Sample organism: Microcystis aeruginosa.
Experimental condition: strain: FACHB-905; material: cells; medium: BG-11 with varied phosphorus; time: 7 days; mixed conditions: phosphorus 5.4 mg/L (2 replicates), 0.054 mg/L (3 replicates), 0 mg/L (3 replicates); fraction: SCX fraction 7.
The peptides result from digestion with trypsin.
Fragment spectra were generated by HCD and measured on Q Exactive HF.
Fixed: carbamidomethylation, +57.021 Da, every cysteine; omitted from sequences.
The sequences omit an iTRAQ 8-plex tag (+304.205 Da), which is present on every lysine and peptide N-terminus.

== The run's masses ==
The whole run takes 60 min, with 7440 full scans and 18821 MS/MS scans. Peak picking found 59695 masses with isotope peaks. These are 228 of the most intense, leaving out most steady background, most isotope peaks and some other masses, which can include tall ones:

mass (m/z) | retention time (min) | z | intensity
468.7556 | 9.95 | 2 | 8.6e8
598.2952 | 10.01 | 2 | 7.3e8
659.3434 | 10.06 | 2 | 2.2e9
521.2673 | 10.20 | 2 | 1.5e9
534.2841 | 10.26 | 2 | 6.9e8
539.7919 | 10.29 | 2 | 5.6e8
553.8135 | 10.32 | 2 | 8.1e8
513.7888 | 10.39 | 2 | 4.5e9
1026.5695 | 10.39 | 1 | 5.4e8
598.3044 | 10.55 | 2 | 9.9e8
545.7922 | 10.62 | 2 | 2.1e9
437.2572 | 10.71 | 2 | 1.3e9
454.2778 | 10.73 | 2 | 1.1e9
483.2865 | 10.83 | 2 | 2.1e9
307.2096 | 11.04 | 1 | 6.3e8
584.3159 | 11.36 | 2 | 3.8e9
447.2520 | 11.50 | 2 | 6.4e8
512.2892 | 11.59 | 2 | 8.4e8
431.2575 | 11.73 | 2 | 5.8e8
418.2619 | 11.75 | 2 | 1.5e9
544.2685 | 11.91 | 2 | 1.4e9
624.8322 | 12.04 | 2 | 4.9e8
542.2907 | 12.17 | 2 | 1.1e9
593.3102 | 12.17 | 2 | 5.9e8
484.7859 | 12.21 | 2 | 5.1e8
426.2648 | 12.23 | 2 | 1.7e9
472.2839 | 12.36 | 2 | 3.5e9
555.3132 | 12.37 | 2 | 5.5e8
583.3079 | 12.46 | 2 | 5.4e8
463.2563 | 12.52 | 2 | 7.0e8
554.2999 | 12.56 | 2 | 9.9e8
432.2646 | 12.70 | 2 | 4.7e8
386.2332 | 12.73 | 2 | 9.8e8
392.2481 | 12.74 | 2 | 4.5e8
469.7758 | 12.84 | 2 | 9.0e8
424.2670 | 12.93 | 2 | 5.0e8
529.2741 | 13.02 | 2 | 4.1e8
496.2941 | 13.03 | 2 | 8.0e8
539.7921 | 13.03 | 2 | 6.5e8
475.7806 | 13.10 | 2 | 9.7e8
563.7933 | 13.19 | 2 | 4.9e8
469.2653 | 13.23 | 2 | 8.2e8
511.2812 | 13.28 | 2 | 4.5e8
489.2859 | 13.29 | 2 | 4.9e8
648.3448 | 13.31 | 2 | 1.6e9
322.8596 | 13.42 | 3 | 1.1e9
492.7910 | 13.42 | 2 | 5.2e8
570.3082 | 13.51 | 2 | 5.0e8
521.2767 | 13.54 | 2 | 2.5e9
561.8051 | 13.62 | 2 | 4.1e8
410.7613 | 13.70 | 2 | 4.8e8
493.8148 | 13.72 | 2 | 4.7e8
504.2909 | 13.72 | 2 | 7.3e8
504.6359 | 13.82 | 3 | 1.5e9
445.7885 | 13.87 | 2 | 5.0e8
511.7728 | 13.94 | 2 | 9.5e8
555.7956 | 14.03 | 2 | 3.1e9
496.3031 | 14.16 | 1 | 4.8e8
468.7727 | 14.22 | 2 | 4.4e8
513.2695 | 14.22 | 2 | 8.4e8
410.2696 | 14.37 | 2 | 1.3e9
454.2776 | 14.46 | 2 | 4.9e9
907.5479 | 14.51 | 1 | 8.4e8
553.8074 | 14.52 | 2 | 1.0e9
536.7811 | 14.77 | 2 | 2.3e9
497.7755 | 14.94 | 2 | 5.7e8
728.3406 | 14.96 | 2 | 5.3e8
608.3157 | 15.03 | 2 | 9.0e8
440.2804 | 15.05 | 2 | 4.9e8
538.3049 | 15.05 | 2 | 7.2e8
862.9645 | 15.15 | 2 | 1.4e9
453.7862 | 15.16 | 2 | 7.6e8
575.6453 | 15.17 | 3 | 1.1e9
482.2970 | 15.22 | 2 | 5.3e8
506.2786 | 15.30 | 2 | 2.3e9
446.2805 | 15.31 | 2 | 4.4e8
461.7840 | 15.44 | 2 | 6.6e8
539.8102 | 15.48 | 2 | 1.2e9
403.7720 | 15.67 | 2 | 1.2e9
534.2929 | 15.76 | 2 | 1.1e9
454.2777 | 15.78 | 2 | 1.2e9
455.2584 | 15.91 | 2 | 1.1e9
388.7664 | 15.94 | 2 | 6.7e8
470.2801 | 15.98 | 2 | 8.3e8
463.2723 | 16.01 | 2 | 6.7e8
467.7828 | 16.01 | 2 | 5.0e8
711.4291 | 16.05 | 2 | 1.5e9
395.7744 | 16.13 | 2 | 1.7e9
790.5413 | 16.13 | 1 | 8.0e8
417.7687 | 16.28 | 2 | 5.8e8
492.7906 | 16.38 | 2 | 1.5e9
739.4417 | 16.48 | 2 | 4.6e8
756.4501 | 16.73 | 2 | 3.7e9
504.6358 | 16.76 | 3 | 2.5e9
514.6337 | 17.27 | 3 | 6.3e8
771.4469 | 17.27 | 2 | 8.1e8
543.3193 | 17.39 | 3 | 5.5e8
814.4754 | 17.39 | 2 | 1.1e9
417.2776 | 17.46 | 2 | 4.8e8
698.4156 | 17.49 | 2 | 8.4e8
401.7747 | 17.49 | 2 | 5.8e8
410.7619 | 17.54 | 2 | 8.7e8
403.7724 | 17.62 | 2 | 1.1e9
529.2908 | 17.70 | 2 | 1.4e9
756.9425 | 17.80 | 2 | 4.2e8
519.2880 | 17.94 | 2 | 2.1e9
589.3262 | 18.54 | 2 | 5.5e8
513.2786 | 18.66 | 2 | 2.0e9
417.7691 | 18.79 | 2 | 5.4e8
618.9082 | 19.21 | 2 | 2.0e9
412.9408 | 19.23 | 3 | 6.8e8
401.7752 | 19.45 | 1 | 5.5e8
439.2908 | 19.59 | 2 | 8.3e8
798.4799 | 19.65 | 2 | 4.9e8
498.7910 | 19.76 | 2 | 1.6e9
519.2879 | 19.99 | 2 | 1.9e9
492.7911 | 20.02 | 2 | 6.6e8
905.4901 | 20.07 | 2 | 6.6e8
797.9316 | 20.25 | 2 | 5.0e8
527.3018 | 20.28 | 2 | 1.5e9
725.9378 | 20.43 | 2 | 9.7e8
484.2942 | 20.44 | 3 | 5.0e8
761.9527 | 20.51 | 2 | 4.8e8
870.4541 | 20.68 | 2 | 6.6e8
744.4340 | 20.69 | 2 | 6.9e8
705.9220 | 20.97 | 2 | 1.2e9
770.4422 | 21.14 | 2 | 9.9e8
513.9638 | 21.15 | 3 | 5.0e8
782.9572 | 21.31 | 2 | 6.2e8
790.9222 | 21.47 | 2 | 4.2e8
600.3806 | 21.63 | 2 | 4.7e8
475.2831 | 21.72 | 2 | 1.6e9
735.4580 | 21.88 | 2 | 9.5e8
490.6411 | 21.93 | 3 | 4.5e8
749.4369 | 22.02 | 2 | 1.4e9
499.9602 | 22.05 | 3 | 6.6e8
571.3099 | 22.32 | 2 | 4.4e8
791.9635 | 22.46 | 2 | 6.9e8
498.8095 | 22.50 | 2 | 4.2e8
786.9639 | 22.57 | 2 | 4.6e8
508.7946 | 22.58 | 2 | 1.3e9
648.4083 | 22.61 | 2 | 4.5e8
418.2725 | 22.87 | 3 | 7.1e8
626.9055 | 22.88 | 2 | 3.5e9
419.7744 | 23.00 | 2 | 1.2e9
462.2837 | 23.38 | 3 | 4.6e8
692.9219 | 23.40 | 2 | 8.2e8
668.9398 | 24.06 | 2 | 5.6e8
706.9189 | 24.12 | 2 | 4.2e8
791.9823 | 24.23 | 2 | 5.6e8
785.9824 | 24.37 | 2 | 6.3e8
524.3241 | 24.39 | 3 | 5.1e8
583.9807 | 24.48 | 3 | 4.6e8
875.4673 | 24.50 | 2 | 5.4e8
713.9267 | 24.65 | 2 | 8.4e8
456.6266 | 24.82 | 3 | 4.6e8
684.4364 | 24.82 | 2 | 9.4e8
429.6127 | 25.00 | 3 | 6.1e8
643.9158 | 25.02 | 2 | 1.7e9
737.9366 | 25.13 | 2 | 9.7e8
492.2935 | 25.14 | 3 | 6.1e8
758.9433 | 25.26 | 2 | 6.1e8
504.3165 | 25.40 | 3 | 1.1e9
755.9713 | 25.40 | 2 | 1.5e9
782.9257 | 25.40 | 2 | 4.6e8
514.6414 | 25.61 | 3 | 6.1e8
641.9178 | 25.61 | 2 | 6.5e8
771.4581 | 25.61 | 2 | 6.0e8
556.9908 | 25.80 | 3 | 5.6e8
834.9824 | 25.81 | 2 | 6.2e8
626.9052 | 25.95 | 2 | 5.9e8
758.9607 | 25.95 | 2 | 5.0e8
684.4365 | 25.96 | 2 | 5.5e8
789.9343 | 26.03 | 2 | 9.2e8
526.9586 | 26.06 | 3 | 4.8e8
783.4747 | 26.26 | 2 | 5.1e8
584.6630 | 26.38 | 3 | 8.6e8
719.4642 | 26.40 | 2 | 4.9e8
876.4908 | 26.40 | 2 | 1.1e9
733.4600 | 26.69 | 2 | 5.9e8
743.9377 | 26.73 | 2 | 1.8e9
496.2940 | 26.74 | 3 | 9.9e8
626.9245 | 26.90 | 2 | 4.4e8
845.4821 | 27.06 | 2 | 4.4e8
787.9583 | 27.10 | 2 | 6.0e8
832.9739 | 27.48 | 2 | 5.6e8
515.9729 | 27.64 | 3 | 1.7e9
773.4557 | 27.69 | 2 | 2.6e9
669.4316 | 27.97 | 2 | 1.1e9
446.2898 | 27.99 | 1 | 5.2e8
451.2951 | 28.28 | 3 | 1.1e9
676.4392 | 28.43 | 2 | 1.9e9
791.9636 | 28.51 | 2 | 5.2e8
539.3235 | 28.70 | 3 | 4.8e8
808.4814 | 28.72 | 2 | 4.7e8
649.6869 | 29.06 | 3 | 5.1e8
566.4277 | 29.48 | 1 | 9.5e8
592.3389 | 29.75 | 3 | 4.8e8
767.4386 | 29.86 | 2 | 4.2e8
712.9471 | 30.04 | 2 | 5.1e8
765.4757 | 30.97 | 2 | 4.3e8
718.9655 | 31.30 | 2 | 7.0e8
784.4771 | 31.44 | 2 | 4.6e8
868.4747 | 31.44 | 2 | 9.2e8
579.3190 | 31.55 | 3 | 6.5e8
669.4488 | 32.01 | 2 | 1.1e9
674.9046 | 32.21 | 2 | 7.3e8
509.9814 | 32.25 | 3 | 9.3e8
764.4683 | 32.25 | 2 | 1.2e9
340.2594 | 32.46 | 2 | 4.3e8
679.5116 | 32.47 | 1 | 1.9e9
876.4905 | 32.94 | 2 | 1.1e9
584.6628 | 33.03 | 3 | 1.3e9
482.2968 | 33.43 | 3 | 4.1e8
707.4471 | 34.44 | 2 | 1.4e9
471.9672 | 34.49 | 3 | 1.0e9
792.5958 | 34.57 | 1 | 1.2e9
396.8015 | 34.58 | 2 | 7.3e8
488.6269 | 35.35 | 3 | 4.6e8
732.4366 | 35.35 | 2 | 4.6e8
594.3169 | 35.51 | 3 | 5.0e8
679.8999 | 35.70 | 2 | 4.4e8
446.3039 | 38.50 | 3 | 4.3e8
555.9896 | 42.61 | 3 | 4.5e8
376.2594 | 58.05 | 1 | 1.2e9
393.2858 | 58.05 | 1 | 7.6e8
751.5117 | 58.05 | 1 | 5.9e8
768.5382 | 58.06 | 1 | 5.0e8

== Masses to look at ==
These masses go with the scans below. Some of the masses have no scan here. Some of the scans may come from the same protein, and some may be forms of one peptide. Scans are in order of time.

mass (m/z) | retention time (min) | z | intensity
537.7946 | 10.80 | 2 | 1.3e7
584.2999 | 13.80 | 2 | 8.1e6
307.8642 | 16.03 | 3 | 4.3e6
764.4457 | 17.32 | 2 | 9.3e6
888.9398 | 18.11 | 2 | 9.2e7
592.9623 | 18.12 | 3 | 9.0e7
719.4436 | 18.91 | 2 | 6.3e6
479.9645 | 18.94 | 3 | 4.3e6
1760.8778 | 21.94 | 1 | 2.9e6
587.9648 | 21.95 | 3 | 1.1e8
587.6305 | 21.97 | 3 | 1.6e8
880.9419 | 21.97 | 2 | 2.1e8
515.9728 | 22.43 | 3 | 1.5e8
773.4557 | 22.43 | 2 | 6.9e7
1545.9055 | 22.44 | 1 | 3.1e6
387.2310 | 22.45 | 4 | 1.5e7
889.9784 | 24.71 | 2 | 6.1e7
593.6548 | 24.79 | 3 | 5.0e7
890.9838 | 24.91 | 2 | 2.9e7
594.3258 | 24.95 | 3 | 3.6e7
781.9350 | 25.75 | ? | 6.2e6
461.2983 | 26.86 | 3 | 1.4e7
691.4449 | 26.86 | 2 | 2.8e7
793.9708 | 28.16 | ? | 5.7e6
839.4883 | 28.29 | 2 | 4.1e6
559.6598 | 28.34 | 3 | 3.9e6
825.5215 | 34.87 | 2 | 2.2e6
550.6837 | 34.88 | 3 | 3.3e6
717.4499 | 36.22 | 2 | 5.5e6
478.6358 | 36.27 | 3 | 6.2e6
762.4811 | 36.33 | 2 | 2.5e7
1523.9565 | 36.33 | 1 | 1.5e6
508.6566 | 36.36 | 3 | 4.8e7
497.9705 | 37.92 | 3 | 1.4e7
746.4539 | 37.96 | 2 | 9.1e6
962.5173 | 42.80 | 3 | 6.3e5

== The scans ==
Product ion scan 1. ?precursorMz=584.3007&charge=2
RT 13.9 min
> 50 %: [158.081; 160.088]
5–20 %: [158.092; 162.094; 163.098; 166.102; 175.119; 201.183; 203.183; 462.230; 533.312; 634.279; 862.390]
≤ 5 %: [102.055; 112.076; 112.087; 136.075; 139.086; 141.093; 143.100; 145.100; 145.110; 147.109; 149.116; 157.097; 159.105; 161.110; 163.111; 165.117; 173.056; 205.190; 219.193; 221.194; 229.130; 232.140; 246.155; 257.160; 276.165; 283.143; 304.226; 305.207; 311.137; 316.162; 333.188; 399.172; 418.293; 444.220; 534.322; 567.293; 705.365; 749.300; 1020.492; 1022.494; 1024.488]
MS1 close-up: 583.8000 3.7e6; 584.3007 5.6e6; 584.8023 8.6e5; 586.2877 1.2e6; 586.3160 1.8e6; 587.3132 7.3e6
Annotated peaks: 175.119 [y1 +R], 246.155 [y2 +A], 333.188 [y3 +S], 462.230 [y4 +E], 634.279 [y6 +GD], 749.300 [y7 +D], 418.293 [b1 +I], 705.365 [b4 +DGD], 158.092 [y1-NH3], 229.130 [y2-NH3], 316.162 [y3-NH3], 444.220 [y4-H2O], 102.055 [imm E], 112.087 [imm R-NH3]
Ranked matches:
1. IDGDESAR via the M+1 peak [99%]

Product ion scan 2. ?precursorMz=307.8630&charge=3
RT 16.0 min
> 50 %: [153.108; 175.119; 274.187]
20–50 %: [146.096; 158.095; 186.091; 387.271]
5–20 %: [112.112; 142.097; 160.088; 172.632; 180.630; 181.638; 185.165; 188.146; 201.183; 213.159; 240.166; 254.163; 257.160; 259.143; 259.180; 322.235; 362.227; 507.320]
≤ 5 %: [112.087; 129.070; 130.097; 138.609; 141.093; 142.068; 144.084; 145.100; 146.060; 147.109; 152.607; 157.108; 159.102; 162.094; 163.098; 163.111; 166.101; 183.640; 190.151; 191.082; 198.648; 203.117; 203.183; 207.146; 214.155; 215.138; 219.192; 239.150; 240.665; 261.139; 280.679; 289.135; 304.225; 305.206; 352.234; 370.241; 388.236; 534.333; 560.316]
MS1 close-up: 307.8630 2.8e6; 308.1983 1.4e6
Annotated peaks: none made
Ranked matches: not identified

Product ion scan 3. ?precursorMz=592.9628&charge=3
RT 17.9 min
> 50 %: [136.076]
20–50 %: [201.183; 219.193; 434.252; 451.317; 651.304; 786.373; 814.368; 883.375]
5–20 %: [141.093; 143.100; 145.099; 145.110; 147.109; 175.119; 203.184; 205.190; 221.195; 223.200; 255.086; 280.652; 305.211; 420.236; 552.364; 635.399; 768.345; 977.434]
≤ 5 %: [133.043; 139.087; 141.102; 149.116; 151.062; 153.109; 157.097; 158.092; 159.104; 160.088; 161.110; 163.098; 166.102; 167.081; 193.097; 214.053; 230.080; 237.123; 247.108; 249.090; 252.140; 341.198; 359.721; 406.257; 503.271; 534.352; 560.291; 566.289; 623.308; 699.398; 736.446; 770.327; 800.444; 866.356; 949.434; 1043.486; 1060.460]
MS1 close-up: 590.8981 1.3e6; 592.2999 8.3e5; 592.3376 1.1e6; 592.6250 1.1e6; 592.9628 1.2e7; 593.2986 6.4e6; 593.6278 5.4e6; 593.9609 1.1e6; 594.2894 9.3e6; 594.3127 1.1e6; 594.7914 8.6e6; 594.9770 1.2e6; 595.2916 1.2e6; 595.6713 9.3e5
Annotated peaks: 451.317 [y1 +K], 552.364 [y2 +T], 699.398 [y3 +M(ox)], 800.444 [y4 +T], 434.252 [b1 +E], 651.304 [b3 +CG], 814.368 [b4 +Y], 977.434 [b5 +Y], 534.352 [y2-H2O], 635.399 [y3-CH4SO], 341.198 [y3-H2O++], 736.446 [y4-CH4SO], 1060.460 [b6-H2O], 406.257 [a1], 566.289 [a2], 623.308 [a3], 786.373 [a4], 949.434 [a5], 249.090 [TM(ox) internal], 133.043 [imm C(cam)], 136.076 [imm Y], 305.211 [whole tag]
Ranked matches:
1. ECGYYTM(ox)TK [99%]

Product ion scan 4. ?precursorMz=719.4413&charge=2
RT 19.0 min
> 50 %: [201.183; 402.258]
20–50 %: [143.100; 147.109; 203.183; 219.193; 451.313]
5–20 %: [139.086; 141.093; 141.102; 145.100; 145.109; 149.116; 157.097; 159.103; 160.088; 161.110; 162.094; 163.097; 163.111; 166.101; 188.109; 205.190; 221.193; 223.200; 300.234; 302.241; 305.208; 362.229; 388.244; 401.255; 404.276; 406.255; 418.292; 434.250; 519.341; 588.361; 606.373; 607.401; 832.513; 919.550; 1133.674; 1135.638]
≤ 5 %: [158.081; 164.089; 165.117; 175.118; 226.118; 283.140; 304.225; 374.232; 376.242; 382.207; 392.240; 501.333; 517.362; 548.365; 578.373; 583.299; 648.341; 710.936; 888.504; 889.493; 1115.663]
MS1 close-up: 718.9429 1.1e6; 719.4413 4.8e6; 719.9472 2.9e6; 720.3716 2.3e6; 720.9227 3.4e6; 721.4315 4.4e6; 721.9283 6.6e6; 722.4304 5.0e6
Annotated peaks: 451.313 [y1 +K], 607.401 [y3 +GV], 832.513 [y5 +PQ], 919.550 [y6 +S], 406.255 [b1 +T], 519.341 [b2 +L], 606.373 [b3 +S], 888.504 [b6 +PQG], 501.333 [b2-H2O], 588.361 [b3-H2O], 578.373 [a3], 710.936 [precursor-NH3++], 305.208 [whole tag]
Ranked matches:
1. TLSPQGVK [99%]

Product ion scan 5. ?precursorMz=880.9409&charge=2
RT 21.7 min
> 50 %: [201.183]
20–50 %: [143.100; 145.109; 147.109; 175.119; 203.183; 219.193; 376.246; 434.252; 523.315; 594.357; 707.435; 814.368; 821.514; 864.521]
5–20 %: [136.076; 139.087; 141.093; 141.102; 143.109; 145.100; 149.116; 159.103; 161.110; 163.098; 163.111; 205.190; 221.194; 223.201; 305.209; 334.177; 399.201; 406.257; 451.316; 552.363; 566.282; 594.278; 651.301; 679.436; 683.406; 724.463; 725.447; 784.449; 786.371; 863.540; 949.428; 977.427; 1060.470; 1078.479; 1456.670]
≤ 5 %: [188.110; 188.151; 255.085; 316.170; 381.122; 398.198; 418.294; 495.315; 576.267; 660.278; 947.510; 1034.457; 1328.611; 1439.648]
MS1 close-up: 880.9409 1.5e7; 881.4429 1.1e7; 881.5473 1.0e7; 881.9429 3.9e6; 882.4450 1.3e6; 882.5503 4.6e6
Against scan 3, this peptide measures about 16.00 Da lighter. The peaks in common include scan 3's b1, b3, b4, b5, y1 and y2. Moved by the same mass: scan 3's y3 to 683.406, y4 to 784.449.
Annotated peaks: 451.316 [y1 +K], 552.363 [y2 +T], 683.406 [y3 +M], 784.449 [y4 +T], 947.510 [y5 +Y], 434.252 [b1 +E], 594.278 [b2 +C], 651.301 [b3 +G], 814.368 [b4 +Y], 977.427 [b5 +Y], 1078.479 [b6 +T], 576.267 [b2-H2O], 1060.470 [b6-H2O], 406.257 [a1], 566.282 [a2], 786.371 [a4], 949.428 [a5], 381.122 [CGY internal], 136.076 [imm Y], 305.209 [whole tag]
Ranked matches:
1. ECGYYTMTK [99%]

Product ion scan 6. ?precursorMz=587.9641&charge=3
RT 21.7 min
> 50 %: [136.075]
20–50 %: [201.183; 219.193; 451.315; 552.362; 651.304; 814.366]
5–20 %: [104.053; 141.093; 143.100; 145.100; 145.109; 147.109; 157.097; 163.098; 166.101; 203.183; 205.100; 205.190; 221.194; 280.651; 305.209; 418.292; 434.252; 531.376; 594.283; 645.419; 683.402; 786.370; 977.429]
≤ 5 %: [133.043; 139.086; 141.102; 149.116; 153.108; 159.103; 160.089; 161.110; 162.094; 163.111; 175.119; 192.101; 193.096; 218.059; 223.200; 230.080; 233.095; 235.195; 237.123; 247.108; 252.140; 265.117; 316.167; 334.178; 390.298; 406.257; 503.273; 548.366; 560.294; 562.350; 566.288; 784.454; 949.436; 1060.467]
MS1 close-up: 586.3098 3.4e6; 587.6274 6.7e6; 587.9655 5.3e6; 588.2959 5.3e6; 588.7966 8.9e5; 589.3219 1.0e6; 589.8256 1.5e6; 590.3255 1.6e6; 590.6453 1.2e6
Annotated peaks: 451.315 [y1 +K], 552.362 [y2 +T], 683.402 [y3 +M], 784.454 [y4 +T], 434.252 [b1 +E], 594.283 [b2 +C], 651.304 [b3 +G], 814.366 [b4 +Y], 977.429 [b5 +Y], 1060.467 [b6-H2O], 406.257 [a1], 566.288 [a2], 786.370 [a4], 949.436 [a5], 205.100 [TM-CO internal], 218.059 [CG internal], 233.095 [TM internal], 237.123 [YT-CO internal], 247.108 [YT-H2O internal], 265.117 [YT internal], 104.053 [imm M], 133.043 [imm C(cam)], 136.075 [imm Y], 305.209 [whole tag]
Ranked matches:
1. ECGYYTMTK via the M+1 peak [99%]

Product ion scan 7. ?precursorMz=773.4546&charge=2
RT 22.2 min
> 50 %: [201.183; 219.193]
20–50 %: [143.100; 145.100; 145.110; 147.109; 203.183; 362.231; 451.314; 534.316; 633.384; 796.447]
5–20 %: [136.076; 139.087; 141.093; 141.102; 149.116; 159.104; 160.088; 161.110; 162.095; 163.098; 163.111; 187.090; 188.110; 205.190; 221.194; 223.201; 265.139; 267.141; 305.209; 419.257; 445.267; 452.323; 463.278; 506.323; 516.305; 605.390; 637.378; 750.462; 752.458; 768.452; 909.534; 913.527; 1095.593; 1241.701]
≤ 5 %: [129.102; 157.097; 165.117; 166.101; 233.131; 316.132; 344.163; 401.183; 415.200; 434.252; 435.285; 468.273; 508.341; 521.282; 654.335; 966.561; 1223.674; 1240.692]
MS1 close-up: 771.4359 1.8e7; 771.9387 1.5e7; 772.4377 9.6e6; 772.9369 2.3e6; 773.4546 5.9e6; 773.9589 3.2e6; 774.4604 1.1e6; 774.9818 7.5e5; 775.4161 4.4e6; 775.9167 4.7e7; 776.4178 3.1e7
Annotated peaks: 451.314 [y1 +K], 637.378 [y3 +GE], 750.462 [y4 +L], 913.527 [y5 +Y], 362.231 [b1 +G], 463.278 [b2 +T], 534.316 [b3 +A], 633.384 [b4 +V], 796.447 [b5 +Y], 909.534 [b6 +L], 966.561 [b7 +G], 1095.593 [b8 +E], 445.267 [b2-H2O], 516.305 [b3-H2O], 435.285 [a2], 506.323 [a3], 605.390 [a4], 768.452 [a5], 136.076 [imm Y], 305.209 [whole tag]
Ranked matches:
1. GTAVYLGEK [99%]

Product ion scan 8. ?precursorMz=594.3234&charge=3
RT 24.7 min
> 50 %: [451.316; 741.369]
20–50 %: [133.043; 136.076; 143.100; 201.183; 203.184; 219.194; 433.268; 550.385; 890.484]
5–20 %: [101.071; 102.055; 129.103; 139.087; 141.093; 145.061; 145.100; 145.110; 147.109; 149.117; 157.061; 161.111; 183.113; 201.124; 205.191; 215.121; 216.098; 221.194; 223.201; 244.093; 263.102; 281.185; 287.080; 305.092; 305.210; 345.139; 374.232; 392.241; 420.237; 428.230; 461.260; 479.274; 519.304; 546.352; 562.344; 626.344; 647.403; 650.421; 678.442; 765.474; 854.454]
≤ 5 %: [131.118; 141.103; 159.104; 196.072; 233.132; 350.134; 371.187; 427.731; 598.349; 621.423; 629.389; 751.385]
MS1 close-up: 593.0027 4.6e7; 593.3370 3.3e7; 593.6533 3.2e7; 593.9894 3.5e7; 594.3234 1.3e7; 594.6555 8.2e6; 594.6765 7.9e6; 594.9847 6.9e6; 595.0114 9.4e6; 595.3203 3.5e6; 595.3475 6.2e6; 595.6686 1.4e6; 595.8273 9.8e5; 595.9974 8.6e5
Annotated peaks: 451.316 [y1 +K], 550.385 [y2 +V], 621.423 [y3 +A], 678.442 [y4 +G], 765.474 [y5 +S], 392.241 [b1 +S], 479.274 [b2 +S], 626.344 [b3 +F], 741.369 [b4 +D], 854.454 [b5 +L], 374.232 [y5-H2O++], 461.260 [b2-H2O], 598.349 [a3], 216.098 [SGA internal], 287.080 [CSG-H2O internal], 305.092 [CSG internal], 350.134 [SFD internal], 133.043 [imm C(cam)], 305.210 [whole tag]
Ranked matches:
1. SSFDLCSGAVK via the M+2 peak [99%]

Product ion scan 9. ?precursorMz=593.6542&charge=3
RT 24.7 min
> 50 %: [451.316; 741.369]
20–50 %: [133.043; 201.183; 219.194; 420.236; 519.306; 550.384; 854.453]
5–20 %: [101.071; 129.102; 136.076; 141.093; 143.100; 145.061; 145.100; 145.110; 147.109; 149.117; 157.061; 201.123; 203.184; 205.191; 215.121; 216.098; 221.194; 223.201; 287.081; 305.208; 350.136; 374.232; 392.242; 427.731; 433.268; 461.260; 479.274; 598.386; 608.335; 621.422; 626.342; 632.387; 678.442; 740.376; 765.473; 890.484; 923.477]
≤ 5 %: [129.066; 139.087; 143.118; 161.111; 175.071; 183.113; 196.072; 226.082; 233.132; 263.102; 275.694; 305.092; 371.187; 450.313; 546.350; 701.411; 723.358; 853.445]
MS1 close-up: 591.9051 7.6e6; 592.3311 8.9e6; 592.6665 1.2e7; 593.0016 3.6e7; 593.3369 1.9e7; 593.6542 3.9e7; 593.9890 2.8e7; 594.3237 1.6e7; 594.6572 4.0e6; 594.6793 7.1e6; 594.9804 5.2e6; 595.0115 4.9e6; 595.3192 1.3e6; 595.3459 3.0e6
Annotated peaks: 451.316 [y1 +K], 550.384 [y2 +V], 275.694 [y2++], 621.422 [y3 +A], 678.442 [y4 +G], 765.473 [y5 +S], 392.242 [b1 +S], 479.274 [b2 +S], 626.342 [b3 +F], 741.369 [b4 +D], 854.453 [b5 +L], 374.232 [y5-H2O++], 461.260 [b2-H2O], 608.335 [b3-H2O], 723.358 [b4-H2O], 101.071 [GA-CO internal], 129.066 [GA internal], 145.061 [SG internal], 216.098 [SGA internal], 263.102 [FD internal], 287.081 [CSG-H2O internal], 305.092 [CSG internal], 133.043 [imm C(cam)], 305.208 [whole tag]
Ranked matches:
1. SSFDLCSGAVK [99%]

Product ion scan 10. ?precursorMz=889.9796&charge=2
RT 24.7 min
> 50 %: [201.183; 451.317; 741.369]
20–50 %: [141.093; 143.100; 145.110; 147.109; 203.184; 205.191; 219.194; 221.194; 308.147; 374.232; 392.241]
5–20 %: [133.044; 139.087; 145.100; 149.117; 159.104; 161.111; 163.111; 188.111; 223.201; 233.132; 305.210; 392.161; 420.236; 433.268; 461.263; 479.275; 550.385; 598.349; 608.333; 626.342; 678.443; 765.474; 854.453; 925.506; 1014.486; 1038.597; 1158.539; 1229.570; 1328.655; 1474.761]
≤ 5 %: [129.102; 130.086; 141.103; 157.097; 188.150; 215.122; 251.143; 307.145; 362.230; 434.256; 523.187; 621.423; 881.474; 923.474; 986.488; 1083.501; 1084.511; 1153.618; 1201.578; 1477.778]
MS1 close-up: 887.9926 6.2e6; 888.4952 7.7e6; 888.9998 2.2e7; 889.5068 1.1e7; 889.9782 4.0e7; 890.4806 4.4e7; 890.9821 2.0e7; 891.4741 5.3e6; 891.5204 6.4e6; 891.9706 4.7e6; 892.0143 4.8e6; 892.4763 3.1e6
The same neutral mass as scan 9, in a different charge state and at about the same time. The peaks in common include scan 9's b3, b4, b5, y1, y2, y3, y4 and y5.
Annotated peaks: 451.317 [y1 +K], 550.385 [y2 +V], 621.423 [y3 +A], 678.443 [y4 +G], 765.474 [y5 +S], 925.506 [y6 +C], 1038.597 [y7 +L], 1153.618 [y8 +D], 392.241 [b1 +S], 479.275 [b2 +S], 626.342 [b3 +F], 741.369 [b4 +D], 854.453 [b5 +L], 1014.486 [b6 +C], 1158.539 [b8 +SG], 1229.570 [b9 +A], 1328.655 [b10 +V], 374.232 [y5-H2O++], 461.263 [b2-H2O], 608.333 [b3-H2O], 1083.501 [b7-H2O], 598.349 [a3], 986.488 [a6], 1201.578 [a9], 881.474 [precursor-NH3++], 133.044 [imm C(cam)], 305.210 [whole tag], 1084.511 [b7-H2O M+1]
Ranked matches:
1. SSFDLCSGAVK [99%]

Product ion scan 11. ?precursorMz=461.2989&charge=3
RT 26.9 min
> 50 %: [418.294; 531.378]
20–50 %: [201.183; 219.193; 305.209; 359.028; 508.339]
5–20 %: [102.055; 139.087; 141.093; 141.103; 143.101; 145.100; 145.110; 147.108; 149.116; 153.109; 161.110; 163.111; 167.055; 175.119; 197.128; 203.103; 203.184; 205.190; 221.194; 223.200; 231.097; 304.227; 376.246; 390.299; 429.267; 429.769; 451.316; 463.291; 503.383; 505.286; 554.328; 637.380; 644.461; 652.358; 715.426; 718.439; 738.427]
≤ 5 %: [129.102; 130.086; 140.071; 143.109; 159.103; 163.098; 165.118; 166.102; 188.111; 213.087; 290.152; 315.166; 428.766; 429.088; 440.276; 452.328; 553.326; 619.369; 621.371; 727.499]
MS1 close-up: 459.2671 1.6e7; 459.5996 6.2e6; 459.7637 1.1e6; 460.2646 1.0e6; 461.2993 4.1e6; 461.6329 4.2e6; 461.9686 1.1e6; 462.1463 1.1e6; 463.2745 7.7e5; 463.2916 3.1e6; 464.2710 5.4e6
Annotated peaks: 451.316 [y1 +K], 508.339 [y2 +G], 637.380 [y3 +E], 738.427 [y4 +T], 418.294 [b1 +I], 531.378 [b2 +L], 644.461 [b3 +L], 619.369 [y3-H2O], 727.499 [b4-H2O], 390.299 [a1], 503.383 [a2], 102.055 [imm E], 305.209 [whole tag]
Ranked matches:
1. ILLTEGK [99%]

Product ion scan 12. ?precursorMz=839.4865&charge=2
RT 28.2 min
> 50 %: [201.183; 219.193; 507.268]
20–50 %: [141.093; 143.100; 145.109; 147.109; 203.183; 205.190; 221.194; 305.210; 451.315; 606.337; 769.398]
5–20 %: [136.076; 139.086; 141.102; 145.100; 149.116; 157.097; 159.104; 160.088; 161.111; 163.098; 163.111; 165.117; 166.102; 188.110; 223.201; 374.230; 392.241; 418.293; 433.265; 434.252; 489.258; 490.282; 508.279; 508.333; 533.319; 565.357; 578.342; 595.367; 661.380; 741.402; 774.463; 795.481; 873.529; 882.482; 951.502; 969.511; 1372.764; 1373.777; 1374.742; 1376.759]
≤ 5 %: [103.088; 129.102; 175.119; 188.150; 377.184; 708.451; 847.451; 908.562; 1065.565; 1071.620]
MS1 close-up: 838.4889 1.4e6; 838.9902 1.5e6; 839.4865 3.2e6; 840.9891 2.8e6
Annotated peaks: 451.315 [y1 +K], 508.333 [y2 +G], 595.367 [y3 +S], 708.451 [y4 +L], 795.481 [y5 +S], 908.562 [y6 +I], 1071.620 [y7 +Y], 392.241 [b1 +S], 507.268 [b2 +D], 606.337 [b3 +V], 769.398 [b4 +Y], 882.482 [b5 +I], 969.511 [b6 +S], 489.258 [b2-H2O], 951.502 [b6-H2O], 578.342 [a3], 741.402 [a4], 136.076 [imm Y], 305.210 [whole tag]
Ranked matches:
1. SDVYISLSGK via the M+1 peak [99%]

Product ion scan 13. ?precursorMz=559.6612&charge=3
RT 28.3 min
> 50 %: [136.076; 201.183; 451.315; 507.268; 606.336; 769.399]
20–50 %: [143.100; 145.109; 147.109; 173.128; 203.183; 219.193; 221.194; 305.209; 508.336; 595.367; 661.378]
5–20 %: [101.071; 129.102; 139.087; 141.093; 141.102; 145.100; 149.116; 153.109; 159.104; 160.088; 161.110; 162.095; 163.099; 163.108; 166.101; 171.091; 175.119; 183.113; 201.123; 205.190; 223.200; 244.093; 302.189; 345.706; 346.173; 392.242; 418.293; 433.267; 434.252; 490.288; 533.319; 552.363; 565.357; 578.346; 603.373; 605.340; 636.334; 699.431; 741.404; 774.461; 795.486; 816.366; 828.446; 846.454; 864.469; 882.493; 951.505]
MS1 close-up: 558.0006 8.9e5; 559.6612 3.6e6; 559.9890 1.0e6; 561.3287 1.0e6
Annotated peaks: 451.315 [y1 +K], 508.336 [y2 +G], 595.367 [y3 +S], 795.486 [y5 +SL], 392.242 [b1 +S], 507.268 [b2 +D], 606.336 [b3 +V], 769.399 [b4 +Y], 864.469 [b5-H2O], 951.505 [b6-H2O], 578.346 [a3], 741.404 [a4], 136.076 [imm Y], 305.209 [whole tag]
Ranked matches:
1. SDVYISLSGK [99%]

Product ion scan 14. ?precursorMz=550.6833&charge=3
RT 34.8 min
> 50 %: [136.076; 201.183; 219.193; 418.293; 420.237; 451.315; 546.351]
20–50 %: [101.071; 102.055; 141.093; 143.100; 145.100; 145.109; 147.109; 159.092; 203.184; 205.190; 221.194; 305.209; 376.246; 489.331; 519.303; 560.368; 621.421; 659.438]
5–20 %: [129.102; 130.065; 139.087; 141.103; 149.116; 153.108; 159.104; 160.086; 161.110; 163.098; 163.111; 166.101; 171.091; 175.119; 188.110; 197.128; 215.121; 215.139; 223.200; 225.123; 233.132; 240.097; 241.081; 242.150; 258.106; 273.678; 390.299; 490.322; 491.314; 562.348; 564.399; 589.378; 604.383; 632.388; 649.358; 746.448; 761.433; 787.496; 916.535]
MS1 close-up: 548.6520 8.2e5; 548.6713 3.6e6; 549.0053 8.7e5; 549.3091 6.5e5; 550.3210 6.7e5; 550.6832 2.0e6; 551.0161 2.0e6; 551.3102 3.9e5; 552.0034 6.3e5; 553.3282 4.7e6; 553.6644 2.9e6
Annotated peaks: 451.315 [y1 +K], 564.399 [y2 +L], 621.421 [y3 +G], 418.293 [b1 +L], 546.351 [b2 +Q], 659.438 [b3 +L], 787.496 [b4 +Q], 916.535 [b5 +E], 390.299 [a1], 101.071 [imm Q], 102.055 [imm E], 305.209 [whole tag]
Ranked matches:
1. LQLQELGLK [99%]

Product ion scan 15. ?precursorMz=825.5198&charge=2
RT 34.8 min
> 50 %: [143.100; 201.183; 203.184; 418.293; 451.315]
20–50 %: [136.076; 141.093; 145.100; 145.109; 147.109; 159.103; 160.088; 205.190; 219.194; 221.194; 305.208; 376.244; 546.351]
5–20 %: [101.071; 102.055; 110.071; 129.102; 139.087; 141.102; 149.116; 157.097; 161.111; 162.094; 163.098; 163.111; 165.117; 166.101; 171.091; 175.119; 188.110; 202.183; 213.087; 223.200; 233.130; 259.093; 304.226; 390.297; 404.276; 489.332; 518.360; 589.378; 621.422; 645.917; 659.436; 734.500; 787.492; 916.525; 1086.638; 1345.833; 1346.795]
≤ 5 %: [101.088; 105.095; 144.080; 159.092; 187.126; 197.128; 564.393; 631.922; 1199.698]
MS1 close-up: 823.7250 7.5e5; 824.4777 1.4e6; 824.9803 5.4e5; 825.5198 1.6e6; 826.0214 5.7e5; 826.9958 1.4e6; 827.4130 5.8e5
Same neutral mass as scan 14, at another charge and at about the same time. The peaks in common include scan 14's b1, b2, b3, b4, b5, y1, y2 and y3.
Annotated peaks: 451.315 [y1 +K], 564.393 [y2 +L], 621.422 [y3 +G], 734.500 [y4 +L], 418.293 [b1 +L], 546.351 [b2 +Q], 659.436 [b3 +L], 787.492 [b4 +Q], 916.525 [b5 +E], 1086.638 [b7 +LG], 390.297 [a1], 518.360 [a2], 101.071 [imm Q], 102.055 [imm E], 305.208 [whole tag]
Ranked matches:
1. LQLQELGLK [99%]

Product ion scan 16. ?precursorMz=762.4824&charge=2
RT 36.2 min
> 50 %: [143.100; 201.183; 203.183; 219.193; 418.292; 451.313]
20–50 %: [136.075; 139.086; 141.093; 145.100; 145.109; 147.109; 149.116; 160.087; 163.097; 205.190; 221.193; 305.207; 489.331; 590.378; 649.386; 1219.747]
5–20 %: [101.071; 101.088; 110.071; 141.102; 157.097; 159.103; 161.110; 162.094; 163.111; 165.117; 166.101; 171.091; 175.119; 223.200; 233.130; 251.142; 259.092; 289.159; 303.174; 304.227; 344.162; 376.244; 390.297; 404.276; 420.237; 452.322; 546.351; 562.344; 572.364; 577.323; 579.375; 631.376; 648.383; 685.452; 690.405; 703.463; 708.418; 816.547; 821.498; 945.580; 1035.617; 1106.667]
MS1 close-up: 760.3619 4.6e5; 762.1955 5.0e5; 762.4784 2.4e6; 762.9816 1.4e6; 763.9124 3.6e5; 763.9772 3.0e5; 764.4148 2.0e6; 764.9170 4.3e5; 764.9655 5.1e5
Annotated peaks: 451.313 [y1 +K], 579.375 [y2 +Q], 708.418 [y3 +E], 821.498 [y4 +L], 1035.617 [y6 +TI], 1106.667 [y7 +A], 418.292 [b1 +I], 489.331 [b2 +A], 590.378 [b3 +T], 703.463 [b4 +I], 816.547 [b5 +L], 945.580 [b6 +E], 562.344 [y2-NH3], 690.405 [y3-H2O], 572.364 [b3-H2O], 685.452 [b4-H2O], 390.297 [a1], 101.071 [imm Q]
Ranked matches:
1. IATILEQK [99%]

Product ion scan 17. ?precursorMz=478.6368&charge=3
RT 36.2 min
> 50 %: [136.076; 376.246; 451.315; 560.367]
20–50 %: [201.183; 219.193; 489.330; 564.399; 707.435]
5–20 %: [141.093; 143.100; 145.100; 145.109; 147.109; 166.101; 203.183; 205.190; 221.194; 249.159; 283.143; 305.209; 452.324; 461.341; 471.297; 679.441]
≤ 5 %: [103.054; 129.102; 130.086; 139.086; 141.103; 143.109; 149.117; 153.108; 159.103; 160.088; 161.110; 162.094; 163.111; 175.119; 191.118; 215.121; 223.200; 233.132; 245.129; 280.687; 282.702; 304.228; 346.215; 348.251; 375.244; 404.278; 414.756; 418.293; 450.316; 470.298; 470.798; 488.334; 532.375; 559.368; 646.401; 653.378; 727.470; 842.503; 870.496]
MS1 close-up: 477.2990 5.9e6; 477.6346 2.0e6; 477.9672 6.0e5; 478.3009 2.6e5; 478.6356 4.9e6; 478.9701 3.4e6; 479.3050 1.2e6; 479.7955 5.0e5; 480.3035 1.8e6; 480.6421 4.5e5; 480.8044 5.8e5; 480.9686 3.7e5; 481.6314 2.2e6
Annotated peaks: 451.315 [y1 +K], 564.399 [y2 +L], 282.702 [y2++], 376.246 [b1 +A], 489.330 [b2 +I], 560.367 [b3 +A], 707.435 [b4 +F], 870.496 [b5 +Y], 348.251 [a1], 532.375 [a3], 679.441 [a4], 842.503 [a5], 136.076 [imm Y], 305.209 [whole tag]
Ranked matches:
1. AIAFYLK [99%]

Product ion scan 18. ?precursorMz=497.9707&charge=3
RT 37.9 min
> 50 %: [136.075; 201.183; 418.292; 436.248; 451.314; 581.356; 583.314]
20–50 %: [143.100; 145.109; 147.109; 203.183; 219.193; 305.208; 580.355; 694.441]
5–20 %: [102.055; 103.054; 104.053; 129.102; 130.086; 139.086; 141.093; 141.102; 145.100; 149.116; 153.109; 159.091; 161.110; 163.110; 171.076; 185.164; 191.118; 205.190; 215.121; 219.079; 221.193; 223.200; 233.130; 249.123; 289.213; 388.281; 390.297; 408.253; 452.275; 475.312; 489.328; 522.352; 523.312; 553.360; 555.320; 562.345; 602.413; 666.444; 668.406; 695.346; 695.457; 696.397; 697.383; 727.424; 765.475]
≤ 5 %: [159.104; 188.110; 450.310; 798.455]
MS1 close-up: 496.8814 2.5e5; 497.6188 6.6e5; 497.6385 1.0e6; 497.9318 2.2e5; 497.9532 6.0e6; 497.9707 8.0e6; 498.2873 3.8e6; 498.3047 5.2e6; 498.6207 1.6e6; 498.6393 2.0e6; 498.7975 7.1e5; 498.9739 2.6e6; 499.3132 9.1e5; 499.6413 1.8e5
Annotated peaks: 451.314 [y1 +K], 580.355 [y2 +E], 727.424 [y3 +F], 798.455 [y4 +A], 418.292 [b1 +I], 581.356 [b2 +Y], 694.441 [b3 +L], 765.475 [b4 +A], 562.345 [y2-H2O], 390.297 [a1], 553.360 [a2], 666.444 [a3], 102.055 [imm E], 136.075 [imm Y], 305.208 [whole tag]
Ranked matches:
1. IYLAFEK [90%]

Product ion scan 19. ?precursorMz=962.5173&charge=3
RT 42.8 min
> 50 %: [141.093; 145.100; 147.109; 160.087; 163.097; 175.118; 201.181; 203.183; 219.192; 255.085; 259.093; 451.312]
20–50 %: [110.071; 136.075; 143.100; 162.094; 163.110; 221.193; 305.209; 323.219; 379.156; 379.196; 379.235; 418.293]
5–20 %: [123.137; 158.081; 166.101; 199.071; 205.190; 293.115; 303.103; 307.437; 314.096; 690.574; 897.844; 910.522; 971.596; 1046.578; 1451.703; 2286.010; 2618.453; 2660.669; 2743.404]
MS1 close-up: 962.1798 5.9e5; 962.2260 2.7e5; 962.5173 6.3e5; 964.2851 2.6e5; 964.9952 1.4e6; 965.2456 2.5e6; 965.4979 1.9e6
Annotated peaks: none made
Ranked matches: not identified

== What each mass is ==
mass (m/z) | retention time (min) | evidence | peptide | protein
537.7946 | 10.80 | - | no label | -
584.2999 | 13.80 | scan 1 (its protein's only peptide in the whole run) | IDGDESAR via the M+1 peak | Glutaredoxin (B0JIU4) (rests on one peptide)
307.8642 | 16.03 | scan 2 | no label | -
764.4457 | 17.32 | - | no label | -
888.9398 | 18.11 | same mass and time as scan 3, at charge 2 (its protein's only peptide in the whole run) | ECGYYTM(ox)TK | abrB (rests on one peptide)
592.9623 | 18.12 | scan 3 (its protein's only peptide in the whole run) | ECGYYTM(ox)TK | abrB (rests on one peptide)
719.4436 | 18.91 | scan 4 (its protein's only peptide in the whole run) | TLSPQGVK | Oxidoreductase alpha subunit (B0JGI0) (rests on one peptide)
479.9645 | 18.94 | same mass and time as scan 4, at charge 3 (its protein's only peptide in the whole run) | TLSPQGVK | Oxidoreductase alpha subunit (B0JGI0) (rests on one peptide)
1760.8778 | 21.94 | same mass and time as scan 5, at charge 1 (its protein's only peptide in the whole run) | ECGYYTMTK | abrB (rests on one peptide)
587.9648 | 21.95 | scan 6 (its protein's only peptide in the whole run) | ECGYYTMTK via the M+1 peak | abrB (rests on one peptide)
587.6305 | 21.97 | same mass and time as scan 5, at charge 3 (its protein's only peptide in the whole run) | ECGYYTMTK | abrB (rests on one peptide)
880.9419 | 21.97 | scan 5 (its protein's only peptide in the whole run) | ECGYYTMTK | abrB (rests on one peptide)
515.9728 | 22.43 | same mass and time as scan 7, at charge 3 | GTAVYLGEK | zam
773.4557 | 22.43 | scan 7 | GTAVYLGEK | zam
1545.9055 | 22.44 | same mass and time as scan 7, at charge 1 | GTAVYLGEK | zam
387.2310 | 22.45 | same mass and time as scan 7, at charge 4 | GTAVYLGEK | zam
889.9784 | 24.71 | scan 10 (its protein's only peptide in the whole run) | SSFDLCSGAVK | Rieske domain-containing protein (B0JJI9) (rests on one peptide)
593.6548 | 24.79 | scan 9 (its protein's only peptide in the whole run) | SSFDLCSGAVK | Rieske domain-containing protein (B0JJI9) (rests on one peptide)
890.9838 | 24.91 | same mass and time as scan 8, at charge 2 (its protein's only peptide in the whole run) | SSFDLCSGAVK via the M+2 peak | Rieske domain-containing protein (B0JJI9) (rests on one peptide)
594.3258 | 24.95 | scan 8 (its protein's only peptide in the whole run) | SSFDLCSGAVK via the M+2 peak | Rieske domain-containing protein (B0JJI9) (rests on one peptide)
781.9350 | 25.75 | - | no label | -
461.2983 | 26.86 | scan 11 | ILLTEGK | zam
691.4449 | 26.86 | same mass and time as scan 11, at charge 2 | ILLTEGK | zam
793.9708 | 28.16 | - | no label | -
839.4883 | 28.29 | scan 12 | SDVYISLSGK via the M+1 peak | inositol-phosphate phosphatase (B0JT37)
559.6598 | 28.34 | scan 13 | SDVYISLSGK | inositol-phosphate phosphatase (B0JT37)
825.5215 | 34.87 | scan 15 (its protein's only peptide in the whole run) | LQLQELGLK | Uncharacterized protein (B0JUV5) (rests on one peptide)
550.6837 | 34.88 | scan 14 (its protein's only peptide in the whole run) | LQLQELGLK | Uncharacterized protein (B0JUV5) (rests on one peptide)
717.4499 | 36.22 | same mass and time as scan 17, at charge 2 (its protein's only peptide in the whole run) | AIAFYLK | CopG family transcriptional regulator (B0JIK5) (rests on one peptide)
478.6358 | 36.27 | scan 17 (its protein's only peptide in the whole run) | AIAFYLK | CopG family transcriptional regulator (B0JIK5) (rests on one peptide)
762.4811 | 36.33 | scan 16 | IATILEQK | inositol-phosphate phosphatase (B0JT37)
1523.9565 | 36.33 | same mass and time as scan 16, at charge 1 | IATILEQK | inositol-phosphate phosphatase (B0JT37)
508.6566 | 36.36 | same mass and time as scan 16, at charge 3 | IATILEQK | inositol-phosphate phosphatase (B0JT37)
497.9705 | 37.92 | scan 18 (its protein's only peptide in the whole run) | IYLAFEK | ndbA (rests on one peptide)
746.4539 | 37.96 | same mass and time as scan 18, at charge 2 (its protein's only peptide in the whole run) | IYLAFEK | ndbA (rests on one peptide)
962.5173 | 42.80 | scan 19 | no label | -

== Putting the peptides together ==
- Scans 7 and 11: 2 peptides of Protein conferring resistance to acetazolamide Zam (zam, B0JH58). These scans cover residues 310-318 and 575-581 of its 750 residues.
- Scans 12, 13 and 16: 2 peptides of inositol-phosphate phosphatase (MAE_12590, B0JT37). These scans cover residues 205-222 of its 291 residues.